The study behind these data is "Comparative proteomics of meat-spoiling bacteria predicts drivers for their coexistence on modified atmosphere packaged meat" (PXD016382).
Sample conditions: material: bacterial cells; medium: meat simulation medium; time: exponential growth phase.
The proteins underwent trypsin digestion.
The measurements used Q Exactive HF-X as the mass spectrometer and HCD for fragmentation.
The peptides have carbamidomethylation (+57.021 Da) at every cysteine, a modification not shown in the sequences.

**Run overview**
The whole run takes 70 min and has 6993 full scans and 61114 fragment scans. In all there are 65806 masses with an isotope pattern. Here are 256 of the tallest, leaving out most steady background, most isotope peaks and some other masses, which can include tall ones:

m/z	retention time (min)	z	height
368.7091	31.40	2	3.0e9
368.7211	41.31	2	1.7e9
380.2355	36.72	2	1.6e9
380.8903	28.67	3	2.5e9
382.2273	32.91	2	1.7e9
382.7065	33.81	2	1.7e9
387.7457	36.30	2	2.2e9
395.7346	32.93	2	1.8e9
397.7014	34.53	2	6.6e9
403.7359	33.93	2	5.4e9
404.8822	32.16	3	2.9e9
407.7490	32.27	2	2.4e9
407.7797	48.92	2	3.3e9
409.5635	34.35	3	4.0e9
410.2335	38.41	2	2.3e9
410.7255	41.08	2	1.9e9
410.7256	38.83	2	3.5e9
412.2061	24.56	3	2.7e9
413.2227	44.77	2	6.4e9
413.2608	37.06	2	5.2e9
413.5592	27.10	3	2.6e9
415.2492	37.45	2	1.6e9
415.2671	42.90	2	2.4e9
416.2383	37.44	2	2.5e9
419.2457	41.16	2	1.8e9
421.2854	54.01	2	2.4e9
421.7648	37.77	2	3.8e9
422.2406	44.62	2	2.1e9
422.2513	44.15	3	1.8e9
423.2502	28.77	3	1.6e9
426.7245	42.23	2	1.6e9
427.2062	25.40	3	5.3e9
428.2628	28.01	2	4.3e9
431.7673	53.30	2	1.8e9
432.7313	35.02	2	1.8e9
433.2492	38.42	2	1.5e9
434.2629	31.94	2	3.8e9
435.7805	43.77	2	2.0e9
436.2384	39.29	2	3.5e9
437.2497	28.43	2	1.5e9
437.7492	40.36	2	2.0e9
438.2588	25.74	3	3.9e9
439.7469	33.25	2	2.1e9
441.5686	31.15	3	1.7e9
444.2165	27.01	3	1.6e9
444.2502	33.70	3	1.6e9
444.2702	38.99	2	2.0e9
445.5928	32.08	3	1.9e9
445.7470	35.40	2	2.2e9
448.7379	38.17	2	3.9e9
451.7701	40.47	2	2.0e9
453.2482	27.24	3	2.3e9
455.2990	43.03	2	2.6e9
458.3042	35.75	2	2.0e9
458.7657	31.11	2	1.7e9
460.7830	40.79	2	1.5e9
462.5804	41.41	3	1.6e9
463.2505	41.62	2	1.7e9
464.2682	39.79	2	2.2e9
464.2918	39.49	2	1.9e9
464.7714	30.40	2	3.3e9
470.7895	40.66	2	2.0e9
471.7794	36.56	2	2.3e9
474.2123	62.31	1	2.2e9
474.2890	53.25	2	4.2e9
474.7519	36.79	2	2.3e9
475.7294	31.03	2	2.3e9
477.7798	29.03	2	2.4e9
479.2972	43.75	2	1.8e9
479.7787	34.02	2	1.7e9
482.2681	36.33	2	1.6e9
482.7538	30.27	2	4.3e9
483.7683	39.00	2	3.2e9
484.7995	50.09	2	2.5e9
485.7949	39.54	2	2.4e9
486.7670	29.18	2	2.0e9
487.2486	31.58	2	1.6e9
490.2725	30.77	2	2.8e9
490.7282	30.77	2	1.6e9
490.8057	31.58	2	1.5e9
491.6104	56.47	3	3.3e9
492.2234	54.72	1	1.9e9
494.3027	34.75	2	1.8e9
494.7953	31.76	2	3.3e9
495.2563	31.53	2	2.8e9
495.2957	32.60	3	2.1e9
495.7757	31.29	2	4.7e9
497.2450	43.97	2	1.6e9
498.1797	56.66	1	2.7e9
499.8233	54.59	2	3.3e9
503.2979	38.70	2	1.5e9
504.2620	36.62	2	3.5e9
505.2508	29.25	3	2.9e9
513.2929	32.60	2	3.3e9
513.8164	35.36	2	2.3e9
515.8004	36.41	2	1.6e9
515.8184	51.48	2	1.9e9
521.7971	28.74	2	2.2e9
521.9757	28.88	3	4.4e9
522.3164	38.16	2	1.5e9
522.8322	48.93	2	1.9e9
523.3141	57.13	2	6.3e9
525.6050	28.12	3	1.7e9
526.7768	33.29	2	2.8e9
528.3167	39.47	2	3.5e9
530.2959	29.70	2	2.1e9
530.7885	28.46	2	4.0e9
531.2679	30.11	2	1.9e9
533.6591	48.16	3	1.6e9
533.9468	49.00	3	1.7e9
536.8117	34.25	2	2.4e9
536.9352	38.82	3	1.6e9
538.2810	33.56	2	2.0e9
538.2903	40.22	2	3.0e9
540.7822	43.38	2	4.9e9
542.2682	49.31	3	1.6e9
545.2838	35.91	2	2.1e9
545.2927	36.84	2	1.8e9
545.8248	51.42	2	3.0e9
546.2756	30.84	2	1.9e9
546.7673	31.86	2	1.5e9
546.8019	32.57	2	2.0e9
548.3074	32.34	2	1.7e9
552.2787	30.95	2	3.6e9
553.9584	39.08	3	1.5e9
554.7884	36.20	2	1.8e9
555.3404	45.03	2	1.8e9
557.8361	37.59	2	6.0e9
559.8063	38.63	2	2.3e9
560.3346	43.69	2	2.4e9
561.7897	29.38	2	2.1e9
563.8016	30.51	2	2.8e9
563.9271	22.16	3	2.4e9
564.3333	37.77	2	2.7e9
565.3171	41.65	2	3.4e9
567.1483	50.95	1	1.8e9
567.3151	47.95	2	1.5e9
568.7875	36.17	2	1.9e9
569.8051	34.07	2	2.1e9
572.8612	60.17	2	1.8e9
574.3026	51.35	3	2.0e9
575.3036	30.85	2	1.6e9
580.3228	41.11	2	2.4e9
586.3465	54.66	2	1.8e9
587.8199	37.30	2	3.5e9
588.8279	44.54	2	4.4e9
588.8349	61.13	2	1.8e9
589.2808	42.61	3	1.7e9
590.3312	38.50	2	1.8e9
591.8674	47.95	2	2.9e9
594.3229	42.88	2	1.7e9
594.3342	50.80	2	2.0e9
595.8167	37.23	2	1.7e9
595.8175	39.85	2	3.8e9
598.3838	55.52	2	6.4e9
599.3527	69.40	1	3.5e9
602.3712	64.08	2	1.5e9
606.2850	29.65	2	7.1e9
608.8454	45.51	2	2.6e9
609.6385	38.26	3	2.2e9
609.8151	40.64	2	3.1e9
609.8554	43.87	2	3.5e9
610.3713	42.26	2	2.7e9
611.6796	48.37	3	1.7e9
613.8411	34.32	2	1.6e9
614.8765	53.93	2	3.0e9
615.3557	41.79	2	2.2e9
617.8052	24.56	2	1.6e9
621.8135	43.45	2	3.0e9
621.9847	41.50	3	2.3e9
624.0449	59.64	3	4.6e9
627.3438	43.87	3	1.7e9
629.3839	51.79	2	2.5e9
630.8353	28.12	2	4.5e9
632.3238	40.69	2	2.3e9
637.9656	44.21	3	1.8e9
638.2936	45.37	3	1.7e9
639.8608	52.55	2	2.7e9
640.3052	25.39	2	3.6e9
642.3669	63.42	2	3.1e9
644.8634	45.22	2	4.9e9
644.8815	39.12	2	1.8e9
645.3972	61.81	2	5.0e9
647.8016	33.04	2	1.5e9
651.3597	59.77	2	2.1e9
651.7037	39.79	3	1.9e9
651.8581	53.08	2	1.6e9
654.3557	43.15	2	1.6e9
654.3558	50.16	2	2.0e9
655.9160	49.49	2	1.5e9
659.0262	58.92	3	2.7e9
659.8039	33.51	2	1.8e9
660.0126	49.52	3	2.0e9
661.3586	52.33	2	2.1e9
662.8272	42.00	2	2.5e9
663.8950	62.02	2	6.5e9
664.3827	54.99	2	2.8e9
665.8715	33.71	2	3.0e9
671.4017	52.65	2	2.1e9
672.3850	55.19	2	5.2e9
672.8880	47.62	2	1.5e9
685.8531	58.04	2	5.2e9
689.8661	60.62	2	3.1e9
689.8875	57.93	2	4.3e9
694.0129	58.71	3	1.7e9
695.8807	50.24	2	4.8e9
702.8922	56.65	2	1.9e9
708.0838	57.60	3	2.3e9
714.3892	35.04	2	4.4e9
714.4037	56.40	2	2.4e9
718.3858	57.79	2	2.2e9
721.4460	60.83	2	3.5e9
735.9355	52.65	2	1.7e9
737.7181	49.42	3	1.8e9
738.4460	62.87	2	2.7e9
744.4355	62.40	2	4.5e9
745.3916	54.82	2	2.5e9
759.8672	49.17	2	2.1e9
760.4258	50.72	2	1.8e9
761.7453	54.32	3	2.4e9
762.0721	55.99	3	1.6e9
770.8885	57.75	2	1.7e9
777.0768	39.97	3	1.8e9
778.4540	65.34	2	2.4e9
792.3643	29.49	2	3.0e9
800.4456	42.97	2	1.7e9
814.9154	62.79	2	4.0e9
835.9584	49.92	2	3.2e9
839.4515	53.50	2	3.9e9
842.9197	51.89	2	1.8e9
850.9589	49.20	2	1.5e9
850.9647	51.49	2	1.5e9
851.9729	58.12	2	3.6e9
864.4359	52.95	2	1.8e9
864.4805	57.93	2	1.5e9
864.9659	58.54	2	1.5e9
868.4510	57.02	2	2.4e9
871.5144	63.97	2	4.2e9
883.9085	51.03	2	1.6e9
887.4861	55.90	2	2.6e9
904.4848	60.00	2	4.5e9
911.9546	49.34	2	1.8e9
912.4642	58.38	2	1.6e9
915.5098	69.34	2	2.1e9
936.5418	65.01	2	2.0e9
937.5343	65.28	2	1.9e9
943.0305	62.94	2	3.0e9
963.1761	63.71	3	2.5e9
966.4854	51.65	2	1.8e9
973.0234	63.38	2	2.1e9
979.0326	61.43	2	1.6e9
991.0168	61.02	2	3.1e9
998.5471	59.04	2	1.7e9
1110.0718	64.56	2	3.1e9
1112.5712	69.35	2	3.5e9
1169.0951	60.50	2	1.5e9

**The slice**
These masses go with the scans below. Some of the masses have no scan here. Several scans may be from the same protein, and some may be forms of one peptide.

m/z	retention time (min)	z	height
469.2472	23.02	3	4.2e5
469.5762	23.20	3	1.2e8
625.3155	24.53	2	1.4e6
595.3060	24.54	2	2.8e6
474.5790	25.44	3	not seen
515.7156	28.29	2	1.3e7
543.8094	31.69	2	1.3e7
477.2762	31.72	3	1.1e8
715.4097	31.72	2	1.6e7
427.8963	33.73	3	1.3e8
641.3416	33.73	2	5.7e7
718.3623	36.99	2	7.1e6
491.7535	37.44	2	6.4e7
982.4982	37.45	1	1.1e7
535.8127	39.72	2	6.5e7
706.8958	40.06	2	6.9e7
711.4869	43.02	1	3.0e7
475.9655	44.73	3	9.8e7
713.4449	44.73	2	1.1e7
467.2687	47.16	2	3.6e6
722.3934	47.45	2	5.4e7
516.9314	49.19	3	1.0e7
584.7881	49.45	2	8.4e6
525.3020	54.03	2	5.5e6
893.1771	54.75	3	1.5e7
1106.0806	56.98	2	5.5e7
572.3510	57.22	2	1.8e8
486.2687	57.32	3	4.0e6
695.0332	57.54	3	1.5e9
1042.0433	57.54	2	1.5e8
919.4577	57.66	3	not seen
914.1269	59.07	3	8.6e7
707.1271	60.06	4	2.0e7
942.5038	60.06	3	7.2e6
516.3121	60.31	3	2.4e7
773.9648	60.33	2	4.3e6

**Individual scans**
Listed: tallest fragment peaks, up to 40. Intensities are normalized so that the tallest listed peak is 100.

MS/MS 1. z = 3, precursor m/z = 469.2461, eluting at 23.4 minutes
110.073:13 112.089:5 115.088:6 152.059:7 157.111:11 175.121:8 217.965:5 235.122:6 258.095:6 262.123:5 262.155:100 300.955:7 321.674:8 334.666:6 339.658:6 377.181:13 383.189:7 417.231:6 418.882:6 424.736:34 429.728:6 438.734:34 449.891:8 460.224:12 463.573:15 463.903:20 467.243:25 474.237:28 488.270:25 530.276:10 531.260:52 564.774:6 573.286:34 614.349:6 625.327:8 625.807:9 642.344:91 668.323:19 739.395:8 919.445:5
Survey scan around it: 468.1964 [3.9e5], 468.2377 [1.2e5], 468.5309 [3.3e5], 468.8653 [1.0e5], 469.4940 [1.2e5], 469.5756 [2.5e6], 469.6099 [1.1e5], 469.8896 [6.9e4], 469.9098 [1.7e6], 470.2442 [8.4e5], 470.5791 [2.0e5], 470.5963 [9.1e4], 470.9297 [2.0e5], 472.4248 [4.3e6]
Fragment matches: imm(H) (110.073), imm(R-NH3) (112.089), y1-H2O (157.111), y1 (175.121), int(PH) (235.122), y2 (262.155), b6^2 (321.674), b3 (417.231), b8-H2O^2 (429.728), b8^2 (438.734), parent-NH3^3 (463.573), parent-NH3^3 M+1 (463.903), b9^2 (467.243), b4 (488.270), y5 (530.276), a6 (614.349), b6 (642.344), b7 (739.395)
Top candidate: RPYAPGPHGPNSR, very strong, 99%

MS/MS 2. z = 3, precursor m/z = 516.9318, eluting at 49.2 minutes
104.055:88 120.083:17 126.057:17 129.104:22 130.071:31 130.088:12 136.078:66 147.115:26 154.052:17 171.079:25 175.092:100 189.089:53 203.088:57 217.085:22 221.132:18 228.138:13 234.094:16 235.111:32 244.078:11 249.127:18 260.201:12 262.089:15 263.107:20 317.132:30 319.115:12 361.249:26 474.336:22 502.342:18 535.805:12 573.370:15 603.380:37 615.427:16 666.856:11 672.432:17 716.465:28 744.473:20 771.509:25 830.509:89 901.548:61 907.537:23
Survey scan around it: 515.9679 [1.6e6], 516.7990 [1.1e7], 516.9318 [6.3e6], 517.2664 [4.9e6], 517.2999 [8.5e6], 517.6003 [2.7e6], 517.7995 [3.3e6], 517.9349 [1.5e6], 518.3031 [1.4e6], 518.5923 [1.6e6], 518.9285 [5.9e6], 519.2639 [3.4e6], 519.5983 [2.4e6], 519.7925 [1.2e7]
Fragment matches: imm(F) (120.083), y1-H2O (129.104), y1-NH3 (130.088), imm(Y) (136.078), y1 (147.115), a2 (189.089), b2 (217.085), y4 (502.342), y8^2 (535.805), y5 (615.427), y10^2 (666.856), y6 (744.473), y7 (907.537)
Top candidate: SEDFYYEILNKK, very strong, 99%
Further peaks fit a co-eluting peptide: MANLEITLK [z=2] - b2 (203.088), y2 (260.201), b3 (317.132), y3 (361.249), y4 (474.336), y5 (603.380), y6 (716.465), y7 (830.509), y8 (901.548)

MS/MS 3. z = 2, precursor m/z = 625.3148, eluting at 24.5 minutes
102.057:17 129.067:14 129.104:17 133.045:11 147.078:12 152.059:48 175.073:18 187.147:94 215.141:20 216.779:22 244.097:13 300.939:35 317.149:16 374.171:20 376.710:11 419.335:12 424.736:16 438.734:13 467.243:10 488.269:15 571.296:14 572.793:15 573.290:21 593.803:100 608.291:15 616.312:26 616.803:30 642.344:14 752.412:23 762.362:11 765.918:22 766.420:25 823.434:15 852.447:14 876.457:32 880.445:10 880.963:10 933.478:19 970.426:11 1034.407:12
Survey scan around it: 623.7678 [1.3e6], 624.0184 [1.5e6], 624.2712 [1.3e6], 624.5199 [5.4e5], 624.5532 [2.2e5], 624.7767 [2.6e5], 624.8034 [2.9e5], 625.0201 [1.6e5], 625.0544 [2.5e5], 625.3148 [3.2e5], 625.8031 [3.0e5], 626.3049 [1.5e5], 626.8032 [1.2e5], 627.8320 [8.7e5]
Compared with scan 1, this peptide measures about 156.10 Da lighter. Recurring here: that scan's b4, b6, b8^2 and b9^2. Shifted by that mass: scan 1's y5 to 374.171 (y4 here).
Fragment matches: y3 (317.149), y4 (374.171), b8^2 (438.734), b9^2 (467.243), b4 (488.269), b11^2 (572.793), b11^2 M+1 (573.290), y6 (608.291), parent-H2O^2 (616.312), parent-NH3^2 (616.803), b6 (642.344), y8 (762.362), b8 (876.457), b9 (933.478)
Top candidate: RPYAPGPHGPNS, strong, 85%

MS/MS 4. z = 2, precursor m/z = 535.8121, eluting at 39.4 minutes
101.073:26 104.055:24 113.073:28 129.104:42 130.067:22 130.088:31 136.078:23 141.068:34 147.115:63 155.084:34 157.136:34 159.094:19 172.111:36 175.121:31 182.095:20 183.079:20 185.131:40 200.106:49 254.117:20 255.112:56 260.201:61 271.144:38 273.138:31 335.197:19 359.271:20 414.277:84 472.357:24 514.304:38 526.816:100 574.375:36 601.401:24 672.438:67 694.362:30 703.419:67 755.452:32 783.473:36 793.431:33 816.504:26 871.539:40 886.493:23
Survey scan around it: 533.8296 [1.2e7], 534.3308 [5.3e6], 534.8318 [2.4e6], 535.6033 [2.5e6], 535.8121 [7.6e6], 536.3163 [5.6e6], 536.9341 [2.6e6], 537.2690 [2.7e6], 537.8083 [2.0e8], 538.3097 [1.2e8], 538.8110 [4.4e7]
Fragment matches: imm(M) (104.055), y1-H2O (129.104), y1-NH3 (130.088), y1 (147.115), a2 (157.136), b2 (185.131), y4 (414.277), y8 (755.452), y9 (886.493)
Top candidate: IAMGNAVPAVK, strong, 90%
Further peaks fit a co-eluting peptide: QAAQAELVLK [z=2] - b2 (200.106), y2 (260.201), b3 (271.144), y3 (359.271), y4 (472.357), y5 (601.401), y6 (672.438), y8 (871.539)

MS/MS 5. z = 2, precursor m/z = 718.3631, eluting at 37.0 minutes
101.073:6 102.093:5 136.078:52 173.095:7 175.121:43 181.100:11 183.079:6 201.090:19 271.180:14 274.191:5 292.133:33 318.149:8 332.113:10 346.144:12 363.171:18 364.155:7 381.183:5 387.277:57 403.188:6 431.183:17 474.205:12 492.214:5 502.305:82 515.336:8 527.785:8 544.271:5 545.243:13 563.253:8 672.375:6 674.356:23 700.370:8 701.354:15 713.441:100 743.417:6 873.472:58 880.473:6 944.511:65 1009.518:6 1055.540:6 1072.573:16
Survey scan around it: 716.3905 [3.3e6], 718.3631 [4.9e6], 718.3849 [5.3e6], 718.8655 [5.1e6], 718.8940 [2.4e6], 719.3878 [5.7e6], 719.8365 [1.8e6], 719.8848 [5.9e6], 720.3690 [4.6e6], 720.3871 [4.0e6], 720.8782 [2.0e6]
Fragment matches: imm(Q) (101.073), imm(Y) (136.078), a2 (173.095), y1 (175.121), b2-H2O (183.079), b2 (201.090), y2 (274.191), int(YQ) (292.133), b3-H2O (346.144), int(AYQ) (363.171), b3 (364.155), y3 (387.277), b4-H2O (474.205), b4 (492.214), y5 (515.336), y10-H2O^2 (527.785), b5-H2O (545.243), b5 (563.253), y7 (713.441), y8 (873.472), y9 (944.511), y10-NH3 (1055.540), y10 (1072.573)
Top candidate: EAYQACPTGAIVR, very strong, 99%

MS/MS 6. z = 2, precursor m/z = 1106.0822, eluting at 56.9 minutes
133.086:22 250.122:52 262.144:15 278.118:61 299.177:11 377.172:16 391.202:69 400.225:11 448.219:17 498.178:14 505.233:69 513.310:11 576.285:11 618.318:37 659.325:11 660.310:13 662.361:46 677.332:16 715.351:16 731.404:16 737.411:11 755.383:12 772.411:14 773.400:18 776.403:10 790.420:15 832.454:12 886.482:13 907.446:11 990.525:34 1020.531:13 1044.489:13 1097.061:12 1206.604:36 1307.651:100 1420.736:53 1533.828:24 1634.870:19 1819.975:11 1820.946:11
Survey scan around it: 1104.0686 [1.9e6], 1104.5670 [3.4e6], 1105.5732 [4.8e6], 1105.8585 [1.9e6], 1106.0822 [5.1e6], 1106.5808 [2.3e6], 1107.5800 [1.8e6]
Fragment matches: a2 (250.122), y2 (262.144), b2 (278.118), int(LGQ) (299.177), y3 (377.172), b3 (391.202), int(LGQT) (400.225), y5 (505.233), b5 (576.285), y6 (618.318), b6-H2O (659.325), b6-NH3 (660.310), b6 (677.332), y7 (731.404), b7-H2O (772.411), b7-NH3 (773.400), b7 (790.420), y8 (832.454), b8-NH3 (886.482), y10 (990.525), parent-NH3^2 (1097.061), y12 (1206.604), y13 (1307.651), y14 (1420.736), y15 (1533.828), y16 (1634.870)
Top candidate: NYLGQTLITTDGTTLLGADDK via the M+1 peak, strong, 90%

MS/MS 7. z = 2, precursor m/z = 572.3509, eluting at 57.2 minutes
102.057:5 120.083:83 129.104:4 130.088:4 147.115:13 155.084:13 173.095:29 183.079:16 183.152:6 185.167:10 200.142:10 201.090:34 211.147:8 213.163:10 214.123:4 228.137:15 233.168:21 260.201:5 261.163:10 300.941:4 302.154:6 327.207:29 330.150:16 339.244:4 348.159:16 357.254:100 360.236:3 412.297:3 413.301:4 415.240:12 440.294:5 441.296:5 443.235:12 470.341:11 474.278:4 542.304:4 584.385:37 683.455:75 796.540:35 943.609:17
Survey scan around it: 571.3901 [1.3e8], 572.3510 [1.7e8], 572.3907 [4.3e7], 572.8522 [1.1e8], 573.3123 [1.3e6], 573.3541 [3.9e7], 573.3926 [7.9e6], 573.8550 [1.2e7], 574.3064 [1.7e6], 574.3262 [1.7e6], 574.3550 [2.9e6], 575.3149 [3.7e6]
Fragment matches: a1 (102.057), imm(F) (120.083), y1-H2O (129.104), y1-NH3 (130.088), y1 (147.115), a2 (173.095), b2-H2O (183.079), int(IP-CO) (183.152), int(LV-CO) (185.167), int(NI-CO) (200.142), b2 (201.090), int(IP) (211.147), int(LV) (213.163), int(VN) (214.123), int(NI) (228.137), int(FL-CO) (233.168), y2 (260.201), int(FL) (261.163), int(LVN) (327.207), b3-H2O (330.150), y3-H2O (339.244), b3 (348.159), y3 (357.254), int(FLV) (360.236), int(LVNI) (440.294), b4-H2O (443.235), y4 (470.341), int(FLVN) (474.278), b5-H2O (542.304), y5 (584.385), y6 (683.455), y7 (796.540), y8 (943.609)
Top candidate: EAFLVNIPLK, very strong, 99%

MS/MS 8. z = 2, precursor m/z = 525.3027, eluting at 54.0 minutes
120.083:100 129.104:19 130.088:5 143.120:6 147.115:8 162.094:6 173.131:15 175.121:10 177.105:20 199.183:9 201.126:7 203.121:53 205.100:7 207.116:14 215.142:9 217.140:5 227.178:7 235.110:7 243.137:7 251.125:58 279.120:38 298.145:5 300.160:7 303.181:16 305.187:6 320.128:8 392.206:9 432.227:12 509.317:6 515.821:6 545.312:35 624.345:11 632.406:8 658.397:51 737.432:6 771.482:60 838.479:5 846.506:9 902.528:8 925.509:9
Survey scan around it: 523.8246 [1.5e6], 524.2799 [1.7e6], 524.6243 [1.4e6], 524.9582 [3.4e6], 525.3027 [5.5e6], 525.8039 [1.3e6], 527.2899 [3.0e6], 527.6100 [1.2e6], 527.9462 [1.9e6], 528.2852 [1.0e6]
Fragment matches: imm(F) (120.083), y1 (175.121), int(IL-CO) (199.183), int(LE-CO) (215.142), int(IL) (227.178), int(LE) (243.137), a2 (251.125), b2 (279.120), y2 (303.181), b3 (392.206), y3 (432.227), y4 (545.312), y5 (658.397), y6 (771.482), y7 (902.528)
Top candidate: FMILLEQR, very strong, 99%

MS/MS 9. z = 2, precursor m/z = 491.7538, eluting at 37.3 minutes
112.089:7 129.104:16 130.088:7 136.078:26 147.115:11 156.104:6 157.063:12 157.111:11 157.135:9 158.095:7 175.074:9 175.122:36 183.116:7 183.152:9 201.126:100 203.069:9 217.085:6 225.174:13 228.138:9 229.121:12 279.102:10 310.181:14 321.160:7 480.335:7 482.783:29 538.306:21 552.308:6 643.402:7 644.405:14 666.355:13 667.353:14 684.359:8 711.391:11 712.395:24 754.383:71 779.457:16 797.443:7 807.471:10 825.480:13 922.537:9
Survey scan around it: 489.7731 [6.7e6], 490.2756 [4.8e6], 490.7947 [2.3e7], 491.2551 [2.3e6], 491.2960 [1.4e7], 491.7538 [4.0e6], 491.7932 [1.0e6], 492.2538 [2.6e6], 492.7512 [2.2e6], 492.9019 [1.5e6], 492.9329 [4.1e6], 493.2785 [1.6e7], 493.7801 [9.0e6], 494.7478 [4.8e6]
Fragment matches: imm(R-NH3) (112.089), imm(Y) (136.078), y1-H2O (157.111), y1-NH3 (158.095), y1 (175.122), a2 (201.126), int(SE) (217.085), b2 (229.121), y4 (538.306), y5 (667.353), y6 (754.383)
Top candidate: DISEYTVR, very strong, 99%

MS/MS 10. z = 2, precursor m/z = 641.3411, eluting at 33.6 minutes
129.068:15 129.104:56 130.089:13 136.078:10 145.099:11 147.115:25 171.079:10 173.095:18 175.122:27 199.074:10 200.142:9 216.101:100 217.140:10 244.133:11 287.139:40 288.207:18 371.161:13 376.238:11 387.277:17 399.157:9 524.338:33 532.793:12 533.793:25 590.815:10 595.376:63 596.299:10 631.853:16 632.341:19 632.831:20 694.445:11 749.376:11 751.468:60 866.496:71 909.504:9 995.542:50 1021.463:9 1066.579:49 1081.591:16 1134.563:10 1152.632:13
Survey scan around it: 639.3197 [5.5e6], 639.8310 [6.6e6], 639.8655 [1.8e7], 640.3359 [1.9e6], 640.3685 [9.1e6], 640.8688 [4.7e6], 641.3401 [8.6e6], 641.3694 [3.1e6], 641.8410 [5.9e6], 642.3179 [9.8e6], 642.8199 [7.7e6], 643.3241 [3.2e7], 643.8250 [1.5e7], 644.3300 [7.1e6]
Fragment matches: y1 (175.122), b2-NH3 (199.074), b2 (216.101), b3 (287.139), y2 (288.207), y7^2 (376.238), y3 (387.277), b4-NH3 (399.157), y4 (524.338), y10^2 (533.793), y11^2 (590.815), y5 (595.376), parent-H2O^2 (632.341), parent-NH3^2 (632.831), y6 (694.445), y7 (751.468), y8 (866.496), y9 (995.542), y10 (1066.579)
Top candidate: TNAEDGVAHVIR, very strong, 99%

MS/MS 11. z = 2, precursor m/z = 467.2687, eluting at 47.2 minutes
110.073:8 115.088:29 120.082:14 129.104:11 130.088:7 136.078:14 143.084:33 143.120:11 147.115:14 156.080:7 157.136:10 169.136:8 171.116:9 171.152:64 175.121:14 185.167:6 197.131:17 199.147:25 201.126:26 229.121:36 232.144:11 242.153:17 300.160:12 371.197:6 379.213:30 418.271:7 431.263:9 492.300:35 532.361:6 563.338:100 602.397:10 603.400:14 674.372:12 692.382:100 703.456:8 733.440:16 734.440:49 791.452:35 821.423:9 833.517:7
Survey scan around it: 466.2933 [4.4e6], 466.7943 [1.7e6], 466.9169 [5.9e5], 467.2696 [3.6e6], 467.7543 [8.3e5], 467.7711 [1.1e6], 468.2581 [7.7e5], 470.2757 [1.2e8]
Fragment matches: a2 (115.088), imm(F) (120.082), b2 (143.084), int(AV-CO) (143.120), int(AV) (171.116), y1 (175.121), int(VE-CO) (201.126), int(VE) (229.121), y2 (232.144), b3 (242.153), int(AVE) (300.160), b4 (371.197), y3 (379.213), y4 (492.300), y5 (563.338), y6-H2O (674.372), y6 (692.382), y7 (791.452)
Top candidate: AAVEALFGR, very strong, 99%

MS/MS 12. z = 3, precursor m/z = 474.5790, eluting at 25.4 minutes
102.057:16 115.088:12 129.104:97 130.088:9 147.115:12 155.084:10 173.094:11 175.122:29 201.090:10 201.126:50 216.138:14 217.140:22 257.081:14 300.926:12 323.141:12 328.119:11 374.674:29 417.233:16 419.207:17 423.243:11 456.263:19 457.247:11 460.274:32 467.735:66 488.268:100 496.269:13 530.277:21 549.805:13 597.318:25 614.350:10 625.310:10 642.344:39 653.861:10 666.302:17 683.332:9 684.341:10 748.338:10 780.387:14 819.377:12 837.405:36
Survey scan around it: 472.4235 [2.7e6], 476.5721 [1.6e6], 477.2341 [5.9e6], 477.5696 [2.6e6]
Compared with scan 1, this peptide measures about 16.00 Da heavier. Recurring here: scan 1's b3, b4, b6, y1 and y5.
Fragment matches: int(PG) (155.084), y1 (175.122), b3 (417.233), y8^2 (419.207), a4 (460.274), y9^2 (467.735), b4 (488.268), y5 (530.277), a6 (614.350), b6 (642.344), y6-NH3 (666.302), y6 (683.332), y7 (780.387), y8 (837.405)
Top candidate: RPYAPGPH(+15.99)GPNSR, moderate, 75%

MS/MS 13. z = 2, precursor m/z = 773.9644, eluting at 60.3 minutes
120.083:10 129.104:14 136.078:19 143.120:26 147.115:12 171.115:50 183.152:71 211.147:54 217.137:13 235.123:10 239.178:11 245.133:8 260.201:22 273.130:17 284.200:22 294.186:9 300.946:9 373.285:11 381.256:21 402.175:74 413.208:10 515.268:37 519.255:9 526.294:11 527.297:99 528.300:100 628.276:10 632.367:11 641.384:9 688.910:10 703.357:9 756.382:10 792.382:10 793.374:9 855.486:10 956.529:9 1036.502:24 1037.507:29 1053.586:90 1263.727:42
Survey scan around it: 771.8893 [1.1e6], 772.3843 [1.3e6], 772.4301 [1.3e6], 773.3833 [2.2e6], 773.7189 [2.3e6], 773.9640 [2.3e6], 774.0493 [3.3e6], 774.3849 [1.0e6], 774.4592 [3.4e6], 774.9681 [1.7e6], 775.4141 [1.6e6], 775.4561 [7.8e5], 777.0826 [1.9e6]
Fragment matches: imm(F) (120.083), y1-H2O (129.104), a2 (143.120), y1 (147.115), b2 (171.115), int(LP-CO) (183.152), int(LP) (211.147), int(PH) (235.123), b3 (284.200), y2 (294.186), b4 (381.256), int(PTDV) (413.208), int(PTDVI) (526.294), y9^2 (527.297), y4 (528.300), y11^2 (632.367), y5 (641.384), y12^2 (688.910), y7 (855.486), y8 (956.529), y9 (1053.586), y11 (1263.727)
Top candidate: GILPLPTDVIPHFK, very strong, 99%

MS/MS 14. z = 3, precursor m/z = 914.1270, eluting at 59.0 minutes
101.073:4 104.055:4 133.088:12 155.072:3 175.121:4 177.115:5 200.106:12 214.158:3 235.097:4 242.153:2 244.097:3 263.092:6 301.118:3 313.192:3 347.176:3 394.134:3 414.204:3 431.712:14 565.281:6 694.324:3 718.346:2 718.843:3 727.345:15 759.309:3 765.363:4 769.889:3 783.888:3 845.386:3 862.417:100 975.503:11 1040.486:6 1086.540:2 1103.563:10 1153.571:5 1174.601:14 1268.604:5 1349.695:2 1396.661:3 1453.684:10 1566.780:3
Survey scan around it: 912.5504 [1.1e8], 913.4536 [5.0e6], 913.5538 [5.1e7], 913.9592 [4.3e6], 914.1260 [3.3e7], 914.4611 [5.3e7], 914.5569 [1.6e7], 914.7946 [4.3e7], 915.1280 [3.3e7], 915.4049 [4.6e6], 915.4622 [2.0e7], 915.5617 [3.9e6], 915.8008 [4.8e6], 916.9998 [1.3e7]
Fragment matches: imm(Q) (101.073), imm(M) (104.055), y1 (175.121), int(AQ) (200.106), int(QI-CO) (214.158), a2 (235.097), int(QI) (242.153), int(DQ) (244.097), b2 (263.092), int(DQG) (301.118), int(IAQ) (313.192), b3 (394.134), int(LDQG) (414.204), y7^2 (431.712), y4 (565.281), y5 (694.324), b13-H2O^2 (718.346), b13-H2O^2 M+1 (718.843), b13^2 (727.345), b6 (759.309), y6 (765.363), b14^2 (783.888), y7-NH3 (845.386), y7 (862.417), y8 (975.503), b9 (1040.486), y9-NH3 (1086.540), y9 (1103.563), b10 (1153.571), y10 (1174.601), b11 (1268.604), b12 (1396.661), b13 (1453.684), b14 (1566.780)
Top candidate: MMMIDHPAILDQGIAQIPAEFNER, very strong, 99%

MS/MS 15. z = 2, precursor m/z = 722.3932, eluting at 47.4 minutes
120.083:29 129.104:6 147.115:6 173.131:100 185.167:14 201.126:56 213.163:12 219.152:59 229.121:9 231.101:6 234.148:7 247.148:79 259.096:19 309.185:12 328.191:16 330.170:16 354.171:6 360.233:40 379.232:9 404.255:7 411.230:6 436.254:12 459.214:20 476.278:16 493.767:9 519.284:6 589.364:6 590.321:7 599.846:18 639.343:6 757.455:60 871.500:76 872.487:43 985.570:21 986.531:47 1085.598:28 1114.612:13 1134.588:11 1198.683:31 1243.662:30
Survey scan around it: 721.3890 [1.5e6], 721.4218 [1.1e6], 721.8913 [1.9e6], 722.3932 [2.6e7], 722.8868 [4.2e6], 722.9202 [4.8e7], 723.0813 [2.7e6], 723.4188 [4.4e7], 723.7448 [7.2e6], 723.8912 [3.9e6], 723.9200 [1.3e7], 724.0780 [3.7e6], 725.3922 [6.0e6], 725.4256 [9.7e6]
Fragment matches: y1-H2O (129.104), y1 (147.115), a2 (173.131), b2 (201.126), int(VE) (229.121), int(EE-CO) (231.101), y2 (234.148), int(EE) (259.096), b3 (330.170), y7^2 (379.232), int(PAIE) (411.230), b4 (459.214), y4 (476.278), y5 (589.364), y7 (757.455), y8 (872.487), y9 (985.570), y10 (1114.612), y11 (1243.662)
Top candidate: TVEEIDPAIEISK, very strong, 99%

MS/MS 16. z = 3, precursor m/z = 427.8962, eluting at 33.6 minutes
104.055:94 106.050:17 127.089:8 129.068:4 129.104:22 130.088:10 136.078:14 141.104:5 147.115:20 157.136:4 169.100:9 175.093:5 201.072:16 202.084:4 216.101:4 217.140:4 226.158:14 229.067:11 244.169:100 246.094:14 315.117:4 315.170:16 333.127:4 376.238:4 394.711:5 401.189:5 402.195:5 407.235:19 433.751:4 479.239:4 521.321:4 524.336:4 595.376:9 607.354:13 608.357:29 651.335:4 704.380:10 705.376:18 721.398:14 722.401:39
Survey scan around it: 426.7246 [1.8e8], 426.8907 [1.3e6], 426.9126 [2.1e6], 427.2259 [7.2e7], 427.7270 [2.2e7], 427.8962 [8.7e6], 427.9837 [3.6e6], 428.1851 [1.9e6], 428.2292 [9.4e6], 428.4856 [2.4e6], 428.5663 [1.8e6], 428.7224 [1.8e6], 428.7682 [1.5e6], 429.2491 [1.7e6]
The same neutral mass as scan 10, in a different charge state and at about the same time. Recurring here: scan 10's b2, y4, y5 and y7^2.
Fragment matches: b2 (216.101), y7^2 (376.238), y8^2 (433.751), y4 (524.336), y5 (595.376)
Top candidate: TNAEDGVAHVIR, strong, 90%
Further peaks fit a co-eluting peptide: MNSLYPK [z=2] - y1 (147.115), y2 (244.169), b2 (246.094), b3 (333.127), y3 (407.235), y5 (607.354), y6 (721.398)

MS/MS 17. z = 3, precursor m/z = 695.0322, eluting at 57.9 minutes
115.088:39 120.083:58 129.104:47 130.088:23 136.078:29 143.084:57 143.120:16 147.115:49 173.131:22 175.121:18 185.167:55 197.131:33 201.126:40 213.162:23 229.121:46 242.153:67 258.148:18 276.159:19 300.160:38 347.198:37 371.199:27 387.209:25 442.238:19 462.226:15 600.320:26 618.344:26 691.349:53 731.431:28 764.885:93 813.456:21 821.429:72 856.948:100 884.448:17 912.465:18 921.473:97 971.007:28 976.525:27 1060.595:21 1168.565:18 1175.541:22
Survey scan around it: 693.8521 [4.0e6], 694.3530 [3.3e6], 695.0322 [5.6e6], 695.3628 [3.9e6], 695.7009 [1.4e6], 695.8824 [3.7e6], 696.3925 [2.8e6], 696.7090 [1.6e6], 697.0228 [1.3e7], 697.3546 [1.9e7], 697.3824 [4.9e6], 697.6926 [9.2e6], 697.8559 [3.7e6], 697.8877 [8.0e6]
Compared with scan 11, the neutral mass is about 1149.55 Da heavier. Recurring here: scan 11's b2, b3 and b4.
Fragment matches: a2 (115.088), imm(F) (120.083), y1-H2O (129.104), y1-NH3 (130.088), b2 (143.084), y1 (147.115), int(IS-CO) (173.131), int(IS) (201.126), int(VE) (229.121), b3 (242.153), y2-H2O (258.148), y2 (276.159), int(AVE) (300.160), y3 (347.198), b4 (371.199), b5 (442.238), y4 (462.226), y12^2 (691.349), y13^2 (764.885), y14^2 (821.429), y15^2 (856.948), y16-H2O^2 (912.465), y16^2 (921.473), y17^2 (971.007), y10 (1168.565)
Top candidate: AAVEALFGRPDFISFDAEK, very strong, 99%

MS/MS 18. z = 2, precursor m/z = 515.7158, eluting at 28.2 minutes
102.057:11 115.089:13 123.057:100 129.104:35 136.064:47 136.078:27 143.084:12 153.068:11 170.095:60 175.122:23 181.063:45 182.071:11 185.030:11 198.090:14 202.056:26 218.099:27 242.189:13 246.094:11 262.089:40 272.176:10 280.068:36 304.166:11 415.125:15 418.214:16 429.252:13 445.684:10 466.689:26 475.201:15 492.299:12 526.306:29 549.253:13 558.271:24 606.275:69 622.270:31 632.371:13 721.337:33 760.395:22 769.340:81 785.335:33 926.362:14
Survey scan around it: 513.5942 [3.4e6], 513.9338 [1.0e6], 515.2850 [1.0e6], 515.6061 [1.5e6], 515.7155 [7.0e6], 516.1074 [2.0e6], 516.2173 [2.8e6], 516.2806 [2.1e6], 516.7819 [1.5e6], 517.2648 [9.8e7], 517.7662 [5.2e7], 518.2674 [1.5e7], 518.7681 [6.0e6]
Fragment matches: imm(E) (102.057), imm(Y) (136.078), y1 (175.122), b2-CH4SO (198.090), b2 (262.089), y2 (304.166), y3 (418.214), y4 (549.253), y5 (606.275), y6 (769.340)
Top candidate: NM(+15.99)YGMNER, very strong, 99%

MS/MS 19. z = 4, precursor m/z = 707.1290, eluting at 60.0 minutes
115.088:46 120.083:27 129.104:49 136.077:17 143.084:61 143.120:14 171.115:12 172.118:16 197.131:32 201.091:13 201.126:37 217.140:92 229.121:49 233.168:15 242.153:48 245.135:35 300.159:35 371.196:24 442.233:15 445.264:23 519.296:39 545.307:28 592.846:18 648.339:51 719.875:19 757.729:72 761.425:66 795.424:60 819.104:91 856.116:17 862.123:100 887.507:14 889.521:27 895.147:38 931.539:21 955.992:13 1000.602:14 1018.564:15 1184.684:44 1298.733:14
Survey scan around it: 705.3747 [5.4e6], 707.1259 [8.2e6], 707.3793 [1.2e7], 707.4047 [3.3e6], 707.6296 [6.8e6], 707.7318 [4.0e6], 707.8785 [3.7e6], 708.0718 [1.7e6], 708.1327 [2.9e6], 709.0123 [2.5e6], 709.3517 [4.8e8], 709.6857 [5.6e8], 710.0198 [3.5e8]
Relative to scan 17, this peptide measures about 742.41 Da heavier. Shared peaks include scan 17's b2, b3, b4 and b5. Shifted by that mass: that scan's y1 to 889.521 (y8 here), y2 to 1018.564 (y9 here).
Fragment matches: a2 (115.088), imm(F) (120.083), b2 (143.084), int(AV-CO) (143.120), int(AV) (171.115), int(EA) (201.091), int(IS) (201.126), int(VE) (229.121), b3 (242.153), int(AVE) (300.159), b4 (371.196), b5 (442.233), y8^2 (445.264), y5 (519.296), y10^2 (545.307), y6 (648.339), y13^2 (719.875), y20^3 (757.729), y7 (761.425), y21^3 (795.424), y22^3 (819.104), y23^3 (862.123), y8 (889.521), y24^3 (895.147), y17^2 (955.992), y9 (1018.564)
Top candidate: AAVEALFGRPDFISFDAEKLEGSLSR, very strong, 99%

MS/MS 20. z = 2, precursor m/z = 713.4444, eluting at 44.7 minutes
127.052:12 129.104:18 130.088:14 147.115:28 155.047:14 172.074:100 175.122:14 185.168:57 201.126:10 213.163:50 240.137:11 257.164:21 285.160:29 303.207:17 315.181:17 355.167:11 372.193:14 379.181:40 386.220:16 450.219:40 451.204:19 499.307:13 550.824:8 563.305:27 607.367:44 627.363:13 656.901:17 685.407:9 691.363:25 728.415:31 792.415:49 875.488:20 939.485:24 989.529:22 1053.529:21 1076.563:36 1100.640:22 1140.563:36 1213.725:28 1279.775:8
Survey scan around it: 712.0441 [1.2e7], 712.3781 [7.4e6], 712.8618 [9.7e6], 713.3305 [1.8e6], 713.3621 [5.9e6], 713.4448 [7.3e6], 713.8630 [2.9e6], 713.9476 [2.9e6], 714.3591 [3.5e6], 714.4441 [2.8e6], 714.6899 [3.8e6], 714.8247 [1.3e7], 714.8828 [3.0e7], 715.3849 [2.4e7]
Fragment matches: y1-H2O (129.104), y1-NH3 (130.088), y1 (147.115), a2 (185.168), b2 (213.163), y3 (303.207), int(TGR) (315.181), y10^2 (550.824), y11^2 (607.367), y12^2 (656.901), y10 (1100.640), y11 (1213.725), b12 (1279.775)
Top candidate: IVLCTGRPLIGVK, strong, 90%
Further peaks fit a co-eluting peptide: GNISNFTQLAGM(+15.99)R [z=2] - b2 (172.074), y1 (175.122), b3 (285.160), b4 (372.193), y3 (379.181), y4 (450.219), y5 (563.305), y6 (691.363), y7 (792.415), y8 (939.485), y9 (1053.529), y10 (1140.563)

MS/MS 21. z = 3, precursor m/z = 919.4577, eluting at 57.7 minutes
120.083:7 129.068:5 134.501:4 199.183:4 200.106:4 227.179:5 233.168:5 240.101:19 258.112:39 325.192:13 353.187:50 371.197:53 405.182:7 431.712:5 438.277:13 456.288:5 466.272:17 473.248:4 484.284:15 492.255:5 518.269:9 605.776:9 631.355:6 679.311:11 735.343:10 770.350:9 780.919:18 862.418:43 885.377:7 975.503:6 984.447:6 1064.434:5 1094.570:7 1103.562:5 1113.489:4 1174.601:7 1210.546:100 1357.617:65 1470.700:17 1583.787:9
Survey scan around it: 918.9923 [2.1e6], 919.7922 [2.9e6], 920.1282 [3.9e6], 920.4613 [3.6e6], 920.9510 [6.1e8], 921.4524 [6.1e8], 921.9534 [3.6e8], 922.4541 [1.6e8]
Fragment matches: imm(F) (120.083), y7^2 (431.712), b13^2 (735.343), y7 (862.418), y8 (975.503), y9 (1103.562), y10 (1174.601)
Top candidate: MMM(+15.99)IDHPAILDQGIAQIPAEFNER, very weak, 30%; else MM(+15.99)MIDHPAILDQGIAQIPAEFNER, very weak, 15%; else M(+15.99)MMIDHPAILDQGIAQIPAEFNER, very weak, 10%
The doubt is over which residue is modified.

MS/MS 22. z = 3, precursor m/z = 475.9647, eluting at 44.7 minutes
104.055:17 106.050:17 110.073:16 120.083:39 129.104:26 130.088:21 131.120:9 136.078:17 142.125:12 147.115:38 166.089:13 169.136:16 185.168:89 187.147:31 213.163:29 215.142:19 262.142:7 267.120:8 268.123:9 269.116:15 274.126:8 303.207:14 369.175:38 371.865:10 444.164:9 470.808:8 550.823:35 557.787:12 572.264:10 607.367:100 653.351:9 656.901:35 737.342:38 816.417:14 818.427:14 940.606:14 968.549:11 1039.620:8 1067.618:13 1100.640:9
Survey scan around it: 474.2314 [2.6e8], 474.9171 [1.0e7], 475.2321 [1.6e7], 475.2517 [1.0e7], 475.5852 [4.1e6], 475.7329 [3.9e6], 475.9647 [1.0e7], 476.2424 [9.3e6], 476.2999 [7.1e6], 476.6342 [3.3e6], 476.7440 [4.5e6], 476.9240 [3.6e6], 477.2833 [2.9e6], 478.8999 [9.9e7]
Same neutral mass as scan 20, at another charge and at about the same time. The peaks in common include that scan's b2, y1, y3, y10, y10^2, y11^2 and y12^2.
Fragment matches: y1-H2O (129.104), y1-NH3 (130.088), y1 (147.115), a2 (185.168), b2 (213.163), int(LC) (274.126), y3 (303.207), y9^2 (470.808), y10^2 (550.823), y11^2 (607.367), y12^2 (656.901), y9 (940.606), y10 (1100.640)
Top candidate: IVLCTGRPLIGVK, very strong, 99%

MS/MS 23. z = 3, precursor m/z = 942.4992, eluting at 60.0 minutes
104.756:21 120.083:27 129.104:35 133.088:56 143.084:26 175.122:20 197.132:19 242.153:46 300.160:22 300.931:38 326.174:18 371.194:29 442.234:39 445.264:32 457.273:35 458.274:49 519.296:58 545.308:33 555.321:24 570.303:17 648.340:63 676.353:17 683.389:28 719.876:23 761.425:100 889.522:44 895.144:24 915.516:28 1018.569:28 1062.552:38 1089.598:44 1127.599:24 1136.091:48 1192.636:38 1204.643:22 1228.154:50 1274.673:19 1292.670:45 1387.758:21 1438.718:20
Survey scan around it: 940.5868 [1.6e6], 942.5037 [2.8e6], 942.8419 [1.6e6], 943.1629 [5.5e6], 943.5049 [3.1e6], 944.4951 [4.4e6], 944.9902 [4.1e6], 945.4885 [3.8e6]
Same neutral mass as scan 19, at another charge and at about the same time. Shared peaks include scan 19's y6, y7, y8, y8^2, y9, y10^2, y13^2 and y24^3.
Fragment matches: imm(F) (120.083), b2 (143.084), y1 (175.122), b3 (242.153), int(AVE) (300.160), b4 (371.194), b5 (442.234), y8^2 (445.264), y5 (519.296), y10^2 (545.308), b6 (555.321), y6 (648.340), y12^2 (676.353), y13^2 (719.876), y7 (761.425), y8 (889.522), y24^3 (895.144), b9 (915.516), y9 (1018.569), y19^2 (1062.552), y10 (1089.598), b11 (1127.599), y20^2 (1136.091), y21^2 (1192.636), y11 (1204.643), y22^2 (1228.154), b12 (1274.673), y23^2 (1292.670), b13 (1387.758)
Top candidate: AAVEALFGRPDFISFDAEKLEGSLSR, very strong, 99%

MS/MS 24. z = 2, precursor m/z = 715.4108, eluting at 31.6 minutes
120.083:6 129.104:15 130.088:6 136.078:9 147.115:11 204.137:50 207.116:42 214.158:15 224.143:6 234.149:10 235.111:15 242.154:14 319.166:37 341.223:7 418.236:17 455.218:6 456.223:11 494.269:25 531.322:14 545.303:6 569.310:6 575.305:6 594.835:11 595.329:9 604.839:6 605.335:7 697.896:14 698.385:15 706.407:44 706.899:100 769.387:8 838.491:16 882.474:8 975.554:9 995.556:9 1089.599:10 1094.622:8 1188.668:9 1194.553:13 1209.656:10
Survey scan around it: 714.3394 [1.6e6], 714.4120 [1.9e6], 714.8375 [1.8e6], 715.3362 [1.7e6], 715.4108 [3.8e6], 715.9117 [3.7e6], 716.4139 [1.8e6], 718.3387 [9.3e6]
Fragment matches: y1-H2O (129.104), y1-NH3 (130.088), y1 (147.115), y2 (204.137), a2 (214.158), b2-H2O (224.143), b2 (242.154), y3 (319.166), b3 (341.223), y4 (418.236), y5 (531.322), y10^2 (545.303), b5-NH3 (575.305), y11^2 (594.835), b11-H2O^2 (604.839), b11-NH3^2 (605.335), parent-H2O^2 (706.407), parent-NH3^2 (706.899), b7-NH3 (769.387), y8 (838.491), b8-NH3 (882.474), y9 (975.554), b9-NH3 (995.556), y10 (1089.599), b10-NH3 (1094.622), y11 (1188.668), b11-NH3 (1209.656)
Top candidate: QLVNHGHILVDGK, very strong, 99%

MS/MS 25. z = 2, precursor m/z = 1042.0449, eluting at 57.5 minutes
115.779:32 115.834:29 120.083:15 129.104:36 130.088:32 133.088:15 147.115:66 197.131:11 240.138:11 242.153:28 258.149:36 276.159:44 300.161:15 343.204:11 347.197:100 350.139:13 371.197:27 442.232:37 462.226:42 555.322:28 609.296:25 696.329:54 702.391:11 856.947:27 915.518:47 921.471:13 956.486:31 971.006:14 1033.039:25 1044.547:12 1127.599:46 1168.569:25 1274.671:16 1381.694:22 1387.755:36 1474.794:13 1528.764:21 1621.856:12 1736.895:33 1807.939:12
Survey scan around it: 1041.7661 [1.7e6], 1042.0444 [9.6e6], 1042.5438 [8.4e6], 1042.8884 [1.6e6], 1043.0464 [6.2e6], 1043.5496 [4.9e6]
The same neutral mass as scan 17, at another charge and at about the same time. Shared peaks include that scan's y1, y2, y3, y4, y10, y15^2, y16^2 and y17^2.
Fragment matches: imm(F) (120.083), y1-H2O (129.104), y1-NH3 (130.088), y1 (147.115), b3 (242.153), y2-H2O (258.149), y2 (276.159), int(AVE) (300.161), a4 (343.204), y3 (347.197), int(SFD) (350.139), b4 (371.197), b5 (442.232), y4 (462.226), b6 (555.322), y5 (609.296), y6 (696.329), b7 (702.391), y15^2 (856.947), b9 (915.518), y16^2 (921.471), y8 (956.486), y17^2 (971.006), parent-H2O^2 (1033.039), b11 (1127.599), y10 (1168.569), b12 (1274.671), y12 (1381.694), b13 (1387.755), b14 (1474.794), y13 (1528.764), b15 (1621.856), b16 (1736.895), b17 (1807.939)
Top candidate: AAVEALFGRPDFISFDAEK, very strong, 99%

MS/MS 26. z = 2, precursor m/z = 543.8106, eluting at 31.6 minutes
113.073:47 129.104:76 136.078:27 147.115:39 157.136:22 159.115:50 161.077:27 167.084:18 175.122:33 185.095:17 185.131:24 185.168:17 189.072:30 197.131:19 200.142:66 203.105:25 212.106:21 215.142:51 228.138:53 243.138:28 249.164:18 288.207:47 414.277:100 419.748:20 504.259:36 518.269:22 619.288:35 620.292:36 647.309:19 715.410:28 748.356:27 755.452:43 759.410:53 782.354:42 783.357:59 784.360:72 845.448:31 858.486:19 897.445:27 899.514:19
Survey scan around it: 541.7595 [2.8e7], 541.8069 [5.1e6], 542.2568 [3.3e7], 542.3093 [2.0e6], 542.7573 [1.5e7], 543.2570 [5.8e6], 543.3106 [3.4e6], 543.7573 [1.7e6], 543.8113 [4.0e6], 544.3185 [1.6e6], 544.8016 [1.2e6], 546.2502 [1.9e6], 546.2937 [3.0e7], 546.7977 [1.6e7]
Against scan 4, the neutral mass is about 16.00 Da heavier. Shared peaks include scan 4's b2, y1, y4 and y8.
Fragment matches: y1 (147.115), a2 (157.136), b2 (185.131), y4 (414.277), y8 (755.452)
Top candidate: IAM(+15.99)GNAVPAVK, strong, 90%

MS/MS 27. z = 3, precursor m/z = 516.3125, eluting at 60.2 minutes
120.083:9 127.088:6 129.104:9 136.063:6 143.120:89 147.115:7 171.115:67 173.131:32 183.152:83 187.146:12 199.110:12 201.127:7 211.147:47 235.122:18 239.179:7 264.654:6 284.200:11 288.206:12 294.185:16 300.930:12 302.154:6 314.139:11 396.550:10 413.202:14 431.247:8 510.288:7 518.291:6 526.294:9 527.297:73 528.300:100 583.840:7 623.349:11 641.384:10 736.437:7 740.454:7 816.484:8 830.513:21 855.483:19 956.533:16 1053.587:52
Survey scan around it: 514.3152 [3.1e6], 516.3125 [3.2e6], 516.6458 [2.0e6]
Same neutral mass as scan 13, in a different charge state and at about the same time. The peaks in common include that scan's y1, y2, y4, y5, y7, y8, y9 and y9^2.
Fragment matches: imm(F) (120.083), y1-H2O (129.104), a2 (143.120), y1 (147.115), b2 (171.115), int(LP-CO) (183.152), int(PT) (199.110), int(LP) (211.147), int(PH) (235.122), y4^2 (264.654), b3 (284.200), y2 (294.185), int(PTD) (314.139), y3 (431.247), y4-H2O (510.288), y9-H2O^2 (518.291), int(PTDVI) (526.294), y9^2 (527.297), y4 (528.300), y10^2 (583.840), int(PLPTDV) (623.349), y5 (641.384), y6 (740.454), y7 (855.483), y8 (956.533), y9 (1053.587)
Top candidate: GILPLPTDVIPHFK, very strong, 99%

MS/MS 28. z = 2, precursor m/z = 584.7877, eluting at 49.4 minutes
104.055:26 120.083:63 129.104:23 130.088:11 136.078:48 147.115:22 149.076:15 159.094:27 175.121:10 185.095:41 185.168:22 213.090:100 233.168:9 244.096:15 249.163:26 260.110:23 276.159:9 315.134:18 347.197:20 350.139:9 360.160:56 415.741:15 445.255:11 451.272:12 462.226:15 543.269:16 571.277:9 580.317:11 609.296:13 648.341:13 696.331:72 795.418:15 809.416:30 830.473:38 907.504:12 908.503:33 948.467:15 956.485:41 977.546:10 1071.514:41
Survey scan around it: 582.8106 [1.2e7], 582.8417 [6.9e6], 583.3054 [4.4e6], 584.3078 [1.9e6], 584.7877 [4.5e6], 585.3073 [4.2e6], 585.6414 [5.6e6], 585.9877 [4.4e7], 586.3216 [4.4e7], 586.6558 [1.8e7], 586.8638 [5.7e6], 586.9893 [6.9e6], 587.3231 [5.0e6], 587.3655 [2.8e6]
Relative to scan 17, the neutral mass is about 914.51 Da lighter. Recurring here: that scan's y1, y2, y3 and y4.
Fragment matches: imm(F) (120.083), y1-H2O (129.104), y1-NH3 (130.088), y1 (147.115), a2 (185.095), b2 (213.090), y2 (276.159), y3 (347.197), int(SFD) (350.139), b3 (360.160), y4 (462.226), y5 (609.296), y6 (696.331), y7 (809.416), y8 (956.485), y9 (1071.514)
Top candidate: PDFISFDAEK, very strong, 99%

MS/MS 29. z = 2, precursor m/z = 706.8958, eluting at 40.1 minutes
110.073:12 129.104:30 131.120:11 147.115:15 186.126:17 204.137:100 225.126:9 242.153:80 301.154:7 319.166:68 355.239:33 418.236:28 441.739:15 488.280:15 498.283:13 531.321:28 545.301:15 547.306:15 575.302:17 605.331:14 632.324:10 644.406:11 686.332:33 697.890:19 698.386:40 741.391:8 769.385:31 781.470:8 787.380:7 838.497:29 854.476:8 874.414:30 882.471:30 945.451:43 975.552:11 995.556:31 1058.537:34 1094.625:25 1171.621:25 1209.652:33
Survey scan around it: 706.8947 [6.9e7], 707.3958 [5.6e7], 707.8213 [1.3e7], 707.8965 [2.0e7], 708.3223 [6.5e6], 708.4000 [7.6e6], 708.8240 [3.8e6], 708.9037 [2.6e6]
Compared with scan 24, this peptide measures about 17.03 Da lighter. Recurring here: that scan's y1, y2, y3, y4, y5, y8, y9 and y10^2. Shifted by that mass: scan 24's b2 to 225.126.
Fragment matches: imm(H) (110.073), y1-H2O (129.104), y1 (147.115), y2-H2O (186.126), y2 (204.137), b2 (225.126), y3-H2O (301.154), y3 (319.166), y4 (418.236), b8^2 (441.739), y9^2 (488.280), b9^2 (498.283), y5 (531.321), y10^2 (545.301), a5 (547.306), b5 (575.302), b11^2 (605.331), b6 (632.324), y6 (644.406), parent-H2O^2 (697.890), parent-NH3^2 (698.386), a7 (741.391), b7 (769.385), y7 (781.470), y8 (838.497), a8 (854.476), b8 (882.471), y9 (975.552), b9 (995.556), b10 (1094.625), b11 (1209.652)
Top candidate: (-17.03)-QLVNHGHILVDGK, very strong, 99%
Further peaks fit a co-eluting peptide: LQIIASTPGNENR [z=2] - b2 (242.153), b3 (355.239), y6 (686.332), y7 (787.380), y8 (874.414), y9 (945.451), y10 (1058.537), y11 (1171.621)

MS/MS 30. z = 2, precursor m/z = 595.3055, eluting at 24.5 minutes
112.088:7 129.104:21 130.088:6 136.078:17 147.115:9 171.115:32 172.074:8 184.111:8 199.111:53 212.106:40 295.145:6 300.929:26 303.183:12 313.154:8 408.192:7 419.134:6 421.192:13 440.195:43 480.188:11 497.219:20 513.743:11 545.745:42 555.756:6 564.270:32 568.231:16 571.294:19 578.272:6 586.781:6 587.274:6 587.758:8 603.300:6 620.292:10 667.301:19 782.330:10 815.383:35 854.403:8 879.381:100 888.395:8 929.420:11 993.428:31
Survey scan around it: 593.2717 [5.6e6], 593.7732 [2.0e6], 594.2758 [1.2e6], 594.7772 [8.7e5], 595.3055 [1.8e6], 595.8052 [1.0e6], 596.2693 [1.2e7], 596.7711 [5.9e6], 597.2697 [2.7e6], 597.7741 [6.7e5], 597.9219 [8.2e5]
Fragment matches: y7^2 (408.192), b6 (587.274), y5 (603.300), y7 (815.383)
Top candidate: VAFGPDEEIGR, weak, 60%

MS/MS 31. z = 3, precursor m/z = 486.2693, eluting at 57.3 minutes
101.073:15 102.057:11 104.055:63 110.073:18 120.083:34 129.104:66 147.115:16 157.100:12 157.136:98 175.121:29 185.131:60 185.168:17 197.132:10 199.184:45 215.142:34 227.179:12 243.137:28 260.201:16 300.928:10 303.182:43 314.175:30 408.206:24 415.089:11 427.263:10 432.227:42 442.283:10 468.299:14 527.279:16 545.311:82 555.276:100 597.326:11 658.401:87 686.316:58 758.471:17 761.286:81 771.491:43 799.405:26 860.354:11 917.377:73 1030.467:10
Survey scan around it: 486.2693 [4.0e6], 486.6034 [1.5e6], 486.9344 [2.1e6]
Against scan 8, the neutral mass is about 407.20 Da heavier. The peaks in common include that scan's y1, y2, y3, y4, y5 and y6. Moved by the same mass: that scan's b2 to 686.316 (b6 here), b3 to 799.405 (b7 here).
Fragment matches: imm(Q) (101.073), imm(E) (102.057), imm(M) (104.055), imm(H) (110.073), imm(F) (120.083), int(GV-CO) (129.104), int(GV) (157.100), y1 (175.121), int(IL-CO) (199.184), int(LE-CO) (215.142), int(IL) (227.179), int(LE) (243.137), y2 (303.182), b4 (408.206), y3 (432.227), a5 (527.279), y4 (545.311), b5 (555.276), y5 (658.401), b6 (686.316), y6 (771.491), b7 (799.405)
Top candidate: HGVNFMILLEQR, very strong, 99%

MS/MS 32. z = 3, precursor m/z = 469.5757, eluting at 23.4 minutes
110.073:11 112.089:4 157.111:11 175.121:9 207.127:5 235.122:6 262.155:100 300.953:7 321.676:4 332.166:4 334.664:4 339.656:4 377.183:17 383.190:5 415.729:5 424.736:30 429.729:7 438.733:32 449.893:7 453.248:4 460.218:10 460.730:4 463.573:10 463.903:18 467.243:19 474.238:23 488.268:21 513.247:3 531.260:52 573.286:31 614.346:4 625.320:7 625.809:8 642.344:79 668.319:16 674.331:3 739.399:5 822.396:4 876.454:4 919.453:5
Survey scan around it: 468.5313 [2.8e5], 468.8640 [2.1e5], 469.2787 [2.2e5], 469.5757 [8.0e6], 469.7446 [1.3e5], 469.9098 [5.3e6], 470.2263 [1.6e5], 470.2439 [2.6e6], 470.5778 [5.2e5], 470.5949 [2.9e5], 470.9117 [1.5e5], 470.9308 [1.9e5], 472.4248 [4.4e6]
Against scan 1, this peptide measures about 0.99 Da heavier. Shared peaks include that scan's b4, b6, b6^2, b7, b8^2, b9^2, y1 and y2. Shifted by that mass: scan 1's y5 to 531.260.
Fragment matches: imm(H) (110.073), imm(R-NH3) (112.089), y1-H2O (157.111), y1 (175.121), int(PH-CO) (207.127), int(PH) (235.122), y2 (262.155), b6^2 (321.676), int(PYA) (332.166), y6^2 (334.664), y3 (377.183), y7^2 (383.190), b8-H2O^2 (429.729), b8^2 (438.733), parent-H2O^3 (463.573), parent-NH3^3 (463.903), b9^2 (467.243), y4 (474.238), b4 (488.268), y5-H2O (513.247), y5 (531.260), b11^2 (573.286), a6 (614.346), b6-NH3 (625.320), y12^2 (625.809), b6 (642.344), y6 (668.319), b7 (739.399), y8 (822.396), b8 (876.454), y9 (919.453)
Top candidate: RPYAPGPHGPN(+0.98)SR, very strong, 99%

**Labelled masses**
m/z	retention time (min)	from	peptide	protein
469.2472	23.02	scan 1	RPYAPGPHGPNSR	rpsD
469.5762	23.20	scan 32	RPYAPGPHGPN(+0.98)SR	rpsD
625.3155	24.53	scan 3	RPYAPGPHGPNS	rpsD
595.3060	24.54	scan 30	VAFGPDEEIGR (uncertain)	pepT, if the peptide is right
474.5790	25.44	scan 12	RPYAPGPH(+15.99)GPNSR (uncertain)	rpsD, if the peptide is right
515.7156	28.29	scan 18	NM(+15.99)YGMNER	rpsD
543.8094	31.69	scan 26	IAM(+15.99)GNAVPAVK	Sugar-phosphatase (A0A7Z8CZP3)
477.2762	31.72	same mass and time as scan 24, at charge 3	QLVNHGHILVDGK	rpsD
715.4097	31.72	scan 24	QLVNHGHILVDGK	rpsD
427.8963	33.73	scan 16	TNAEDGVAHVIR	Sugar-phosphatase (A0A7Z8CZP3)
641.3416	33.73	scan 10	TNAEDGVAHVIR	Sugar-phosphatase (A0A7Z8CZP3)
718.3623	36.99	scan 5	EAYQACPTGAIVR	Ferredoxin (A0A2R8A138)
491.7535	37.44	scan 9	DISEYTVR	Sugar-phosphatase (A0A7Z8CZP3)
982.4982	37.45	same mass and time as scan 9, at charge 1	DISEYTVR	Sugar-phosphatase (A0A7Z8CZP3)
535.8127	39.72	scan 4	IAMGNAVPAVK	Sugar-phosphatase (A0A7Z8CZP3)
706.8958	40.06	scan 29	(-17.03)-QLVNHGHILVDGK	rpsD
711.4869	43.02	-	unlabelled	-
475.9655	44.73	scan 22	IVLCTGRPLIGVK	Sugar-phosphatase (A0A7Z8CZP3)
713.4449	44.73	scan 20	IVLCTGRPLIGVK	Sugar-phosphatase (A0A7Z8CZP3)
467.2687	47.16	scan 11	AAVEALFGR	rpsD
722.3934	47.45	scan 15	TVEEIDPAIEISK	Sugar-phosphatase (A0A7Z8CZP3)
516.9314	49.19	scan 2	SEDFYYEILNKK	Sugar-phosphatase (A0A7Z8CZP3)
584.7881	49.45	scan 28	PDFISFDAEK	rpsD
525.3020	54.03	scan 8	FMILLEQR	rpsD
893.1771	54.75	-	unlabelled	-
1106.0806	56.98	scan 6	NYLGQTLITTDGTTLLGADDK via the M+1 peak	pepT
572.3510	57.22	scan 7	EAFLVNIPLK	Sugar-phosphatase (A0A7Z8CZP3)
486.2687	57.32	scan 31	HGVNFMILLEQR	rpsD
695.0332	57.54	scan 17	AAVEALFGRPDFISFDAEK	rpsD
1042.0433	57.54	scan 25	AAVEALFGRPDFISFDAEK	rpsD
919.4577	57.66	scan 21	MMM(+15.99)IDHPAILDQGIAQIPAEFNER (only a guess)	Sugar-phosphatase (A0A7Z8CZP3), if the peptide is right
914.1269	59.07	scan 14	MMMIDHPAILDQGIAQIPAEFNER	Sugar-phosphatase (A0A7Z8CZP3)
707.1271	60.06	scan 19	AAVEALFGRPDFISFDAEKLEGSLSR	rpsD
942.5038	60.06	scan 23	AAVEALFGRPDFISFDAEKLEGSLSR	rpsD
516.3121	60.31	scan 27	GILPLPTDVIPHFK	Ferredoxin (A0A2R8A138)
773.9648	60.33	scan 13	GILPLPTDVIPHFK	Ferredoxin (A0A2R8A138)

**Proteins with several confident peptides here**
- Scans 1, 3, 8, 11, 17, 18, 19, 23, 24, 25, 28, 29, 31 and 32: 10 peptides of Small ribosomal subunit protein uS4 (rpsD, A0A2R8A152). These scans cover residues 29-41, 59-66, 83-94, 113-125 and 154-179 of its 201 residues. Scan 12 may belong here too.
- Scans 2, 4, 7, 9, 10, 14, 15, 16, 20, 22 and 26: 8 peptides of Sugar-phosphatase (CKN69_08845, A0A7Z8CZP3). These scans cover residues 39-51, 121-138, 141-177, 183-194, 235-245 and 254-265 of its 270 residues. Scan 21 may belong here too.
- Scans 5, 13 and 27: 2 peptides of Ferredoxin (CKN69_10490, A0A2R8A138). These scans cover residues 42-68 of its 76 residues.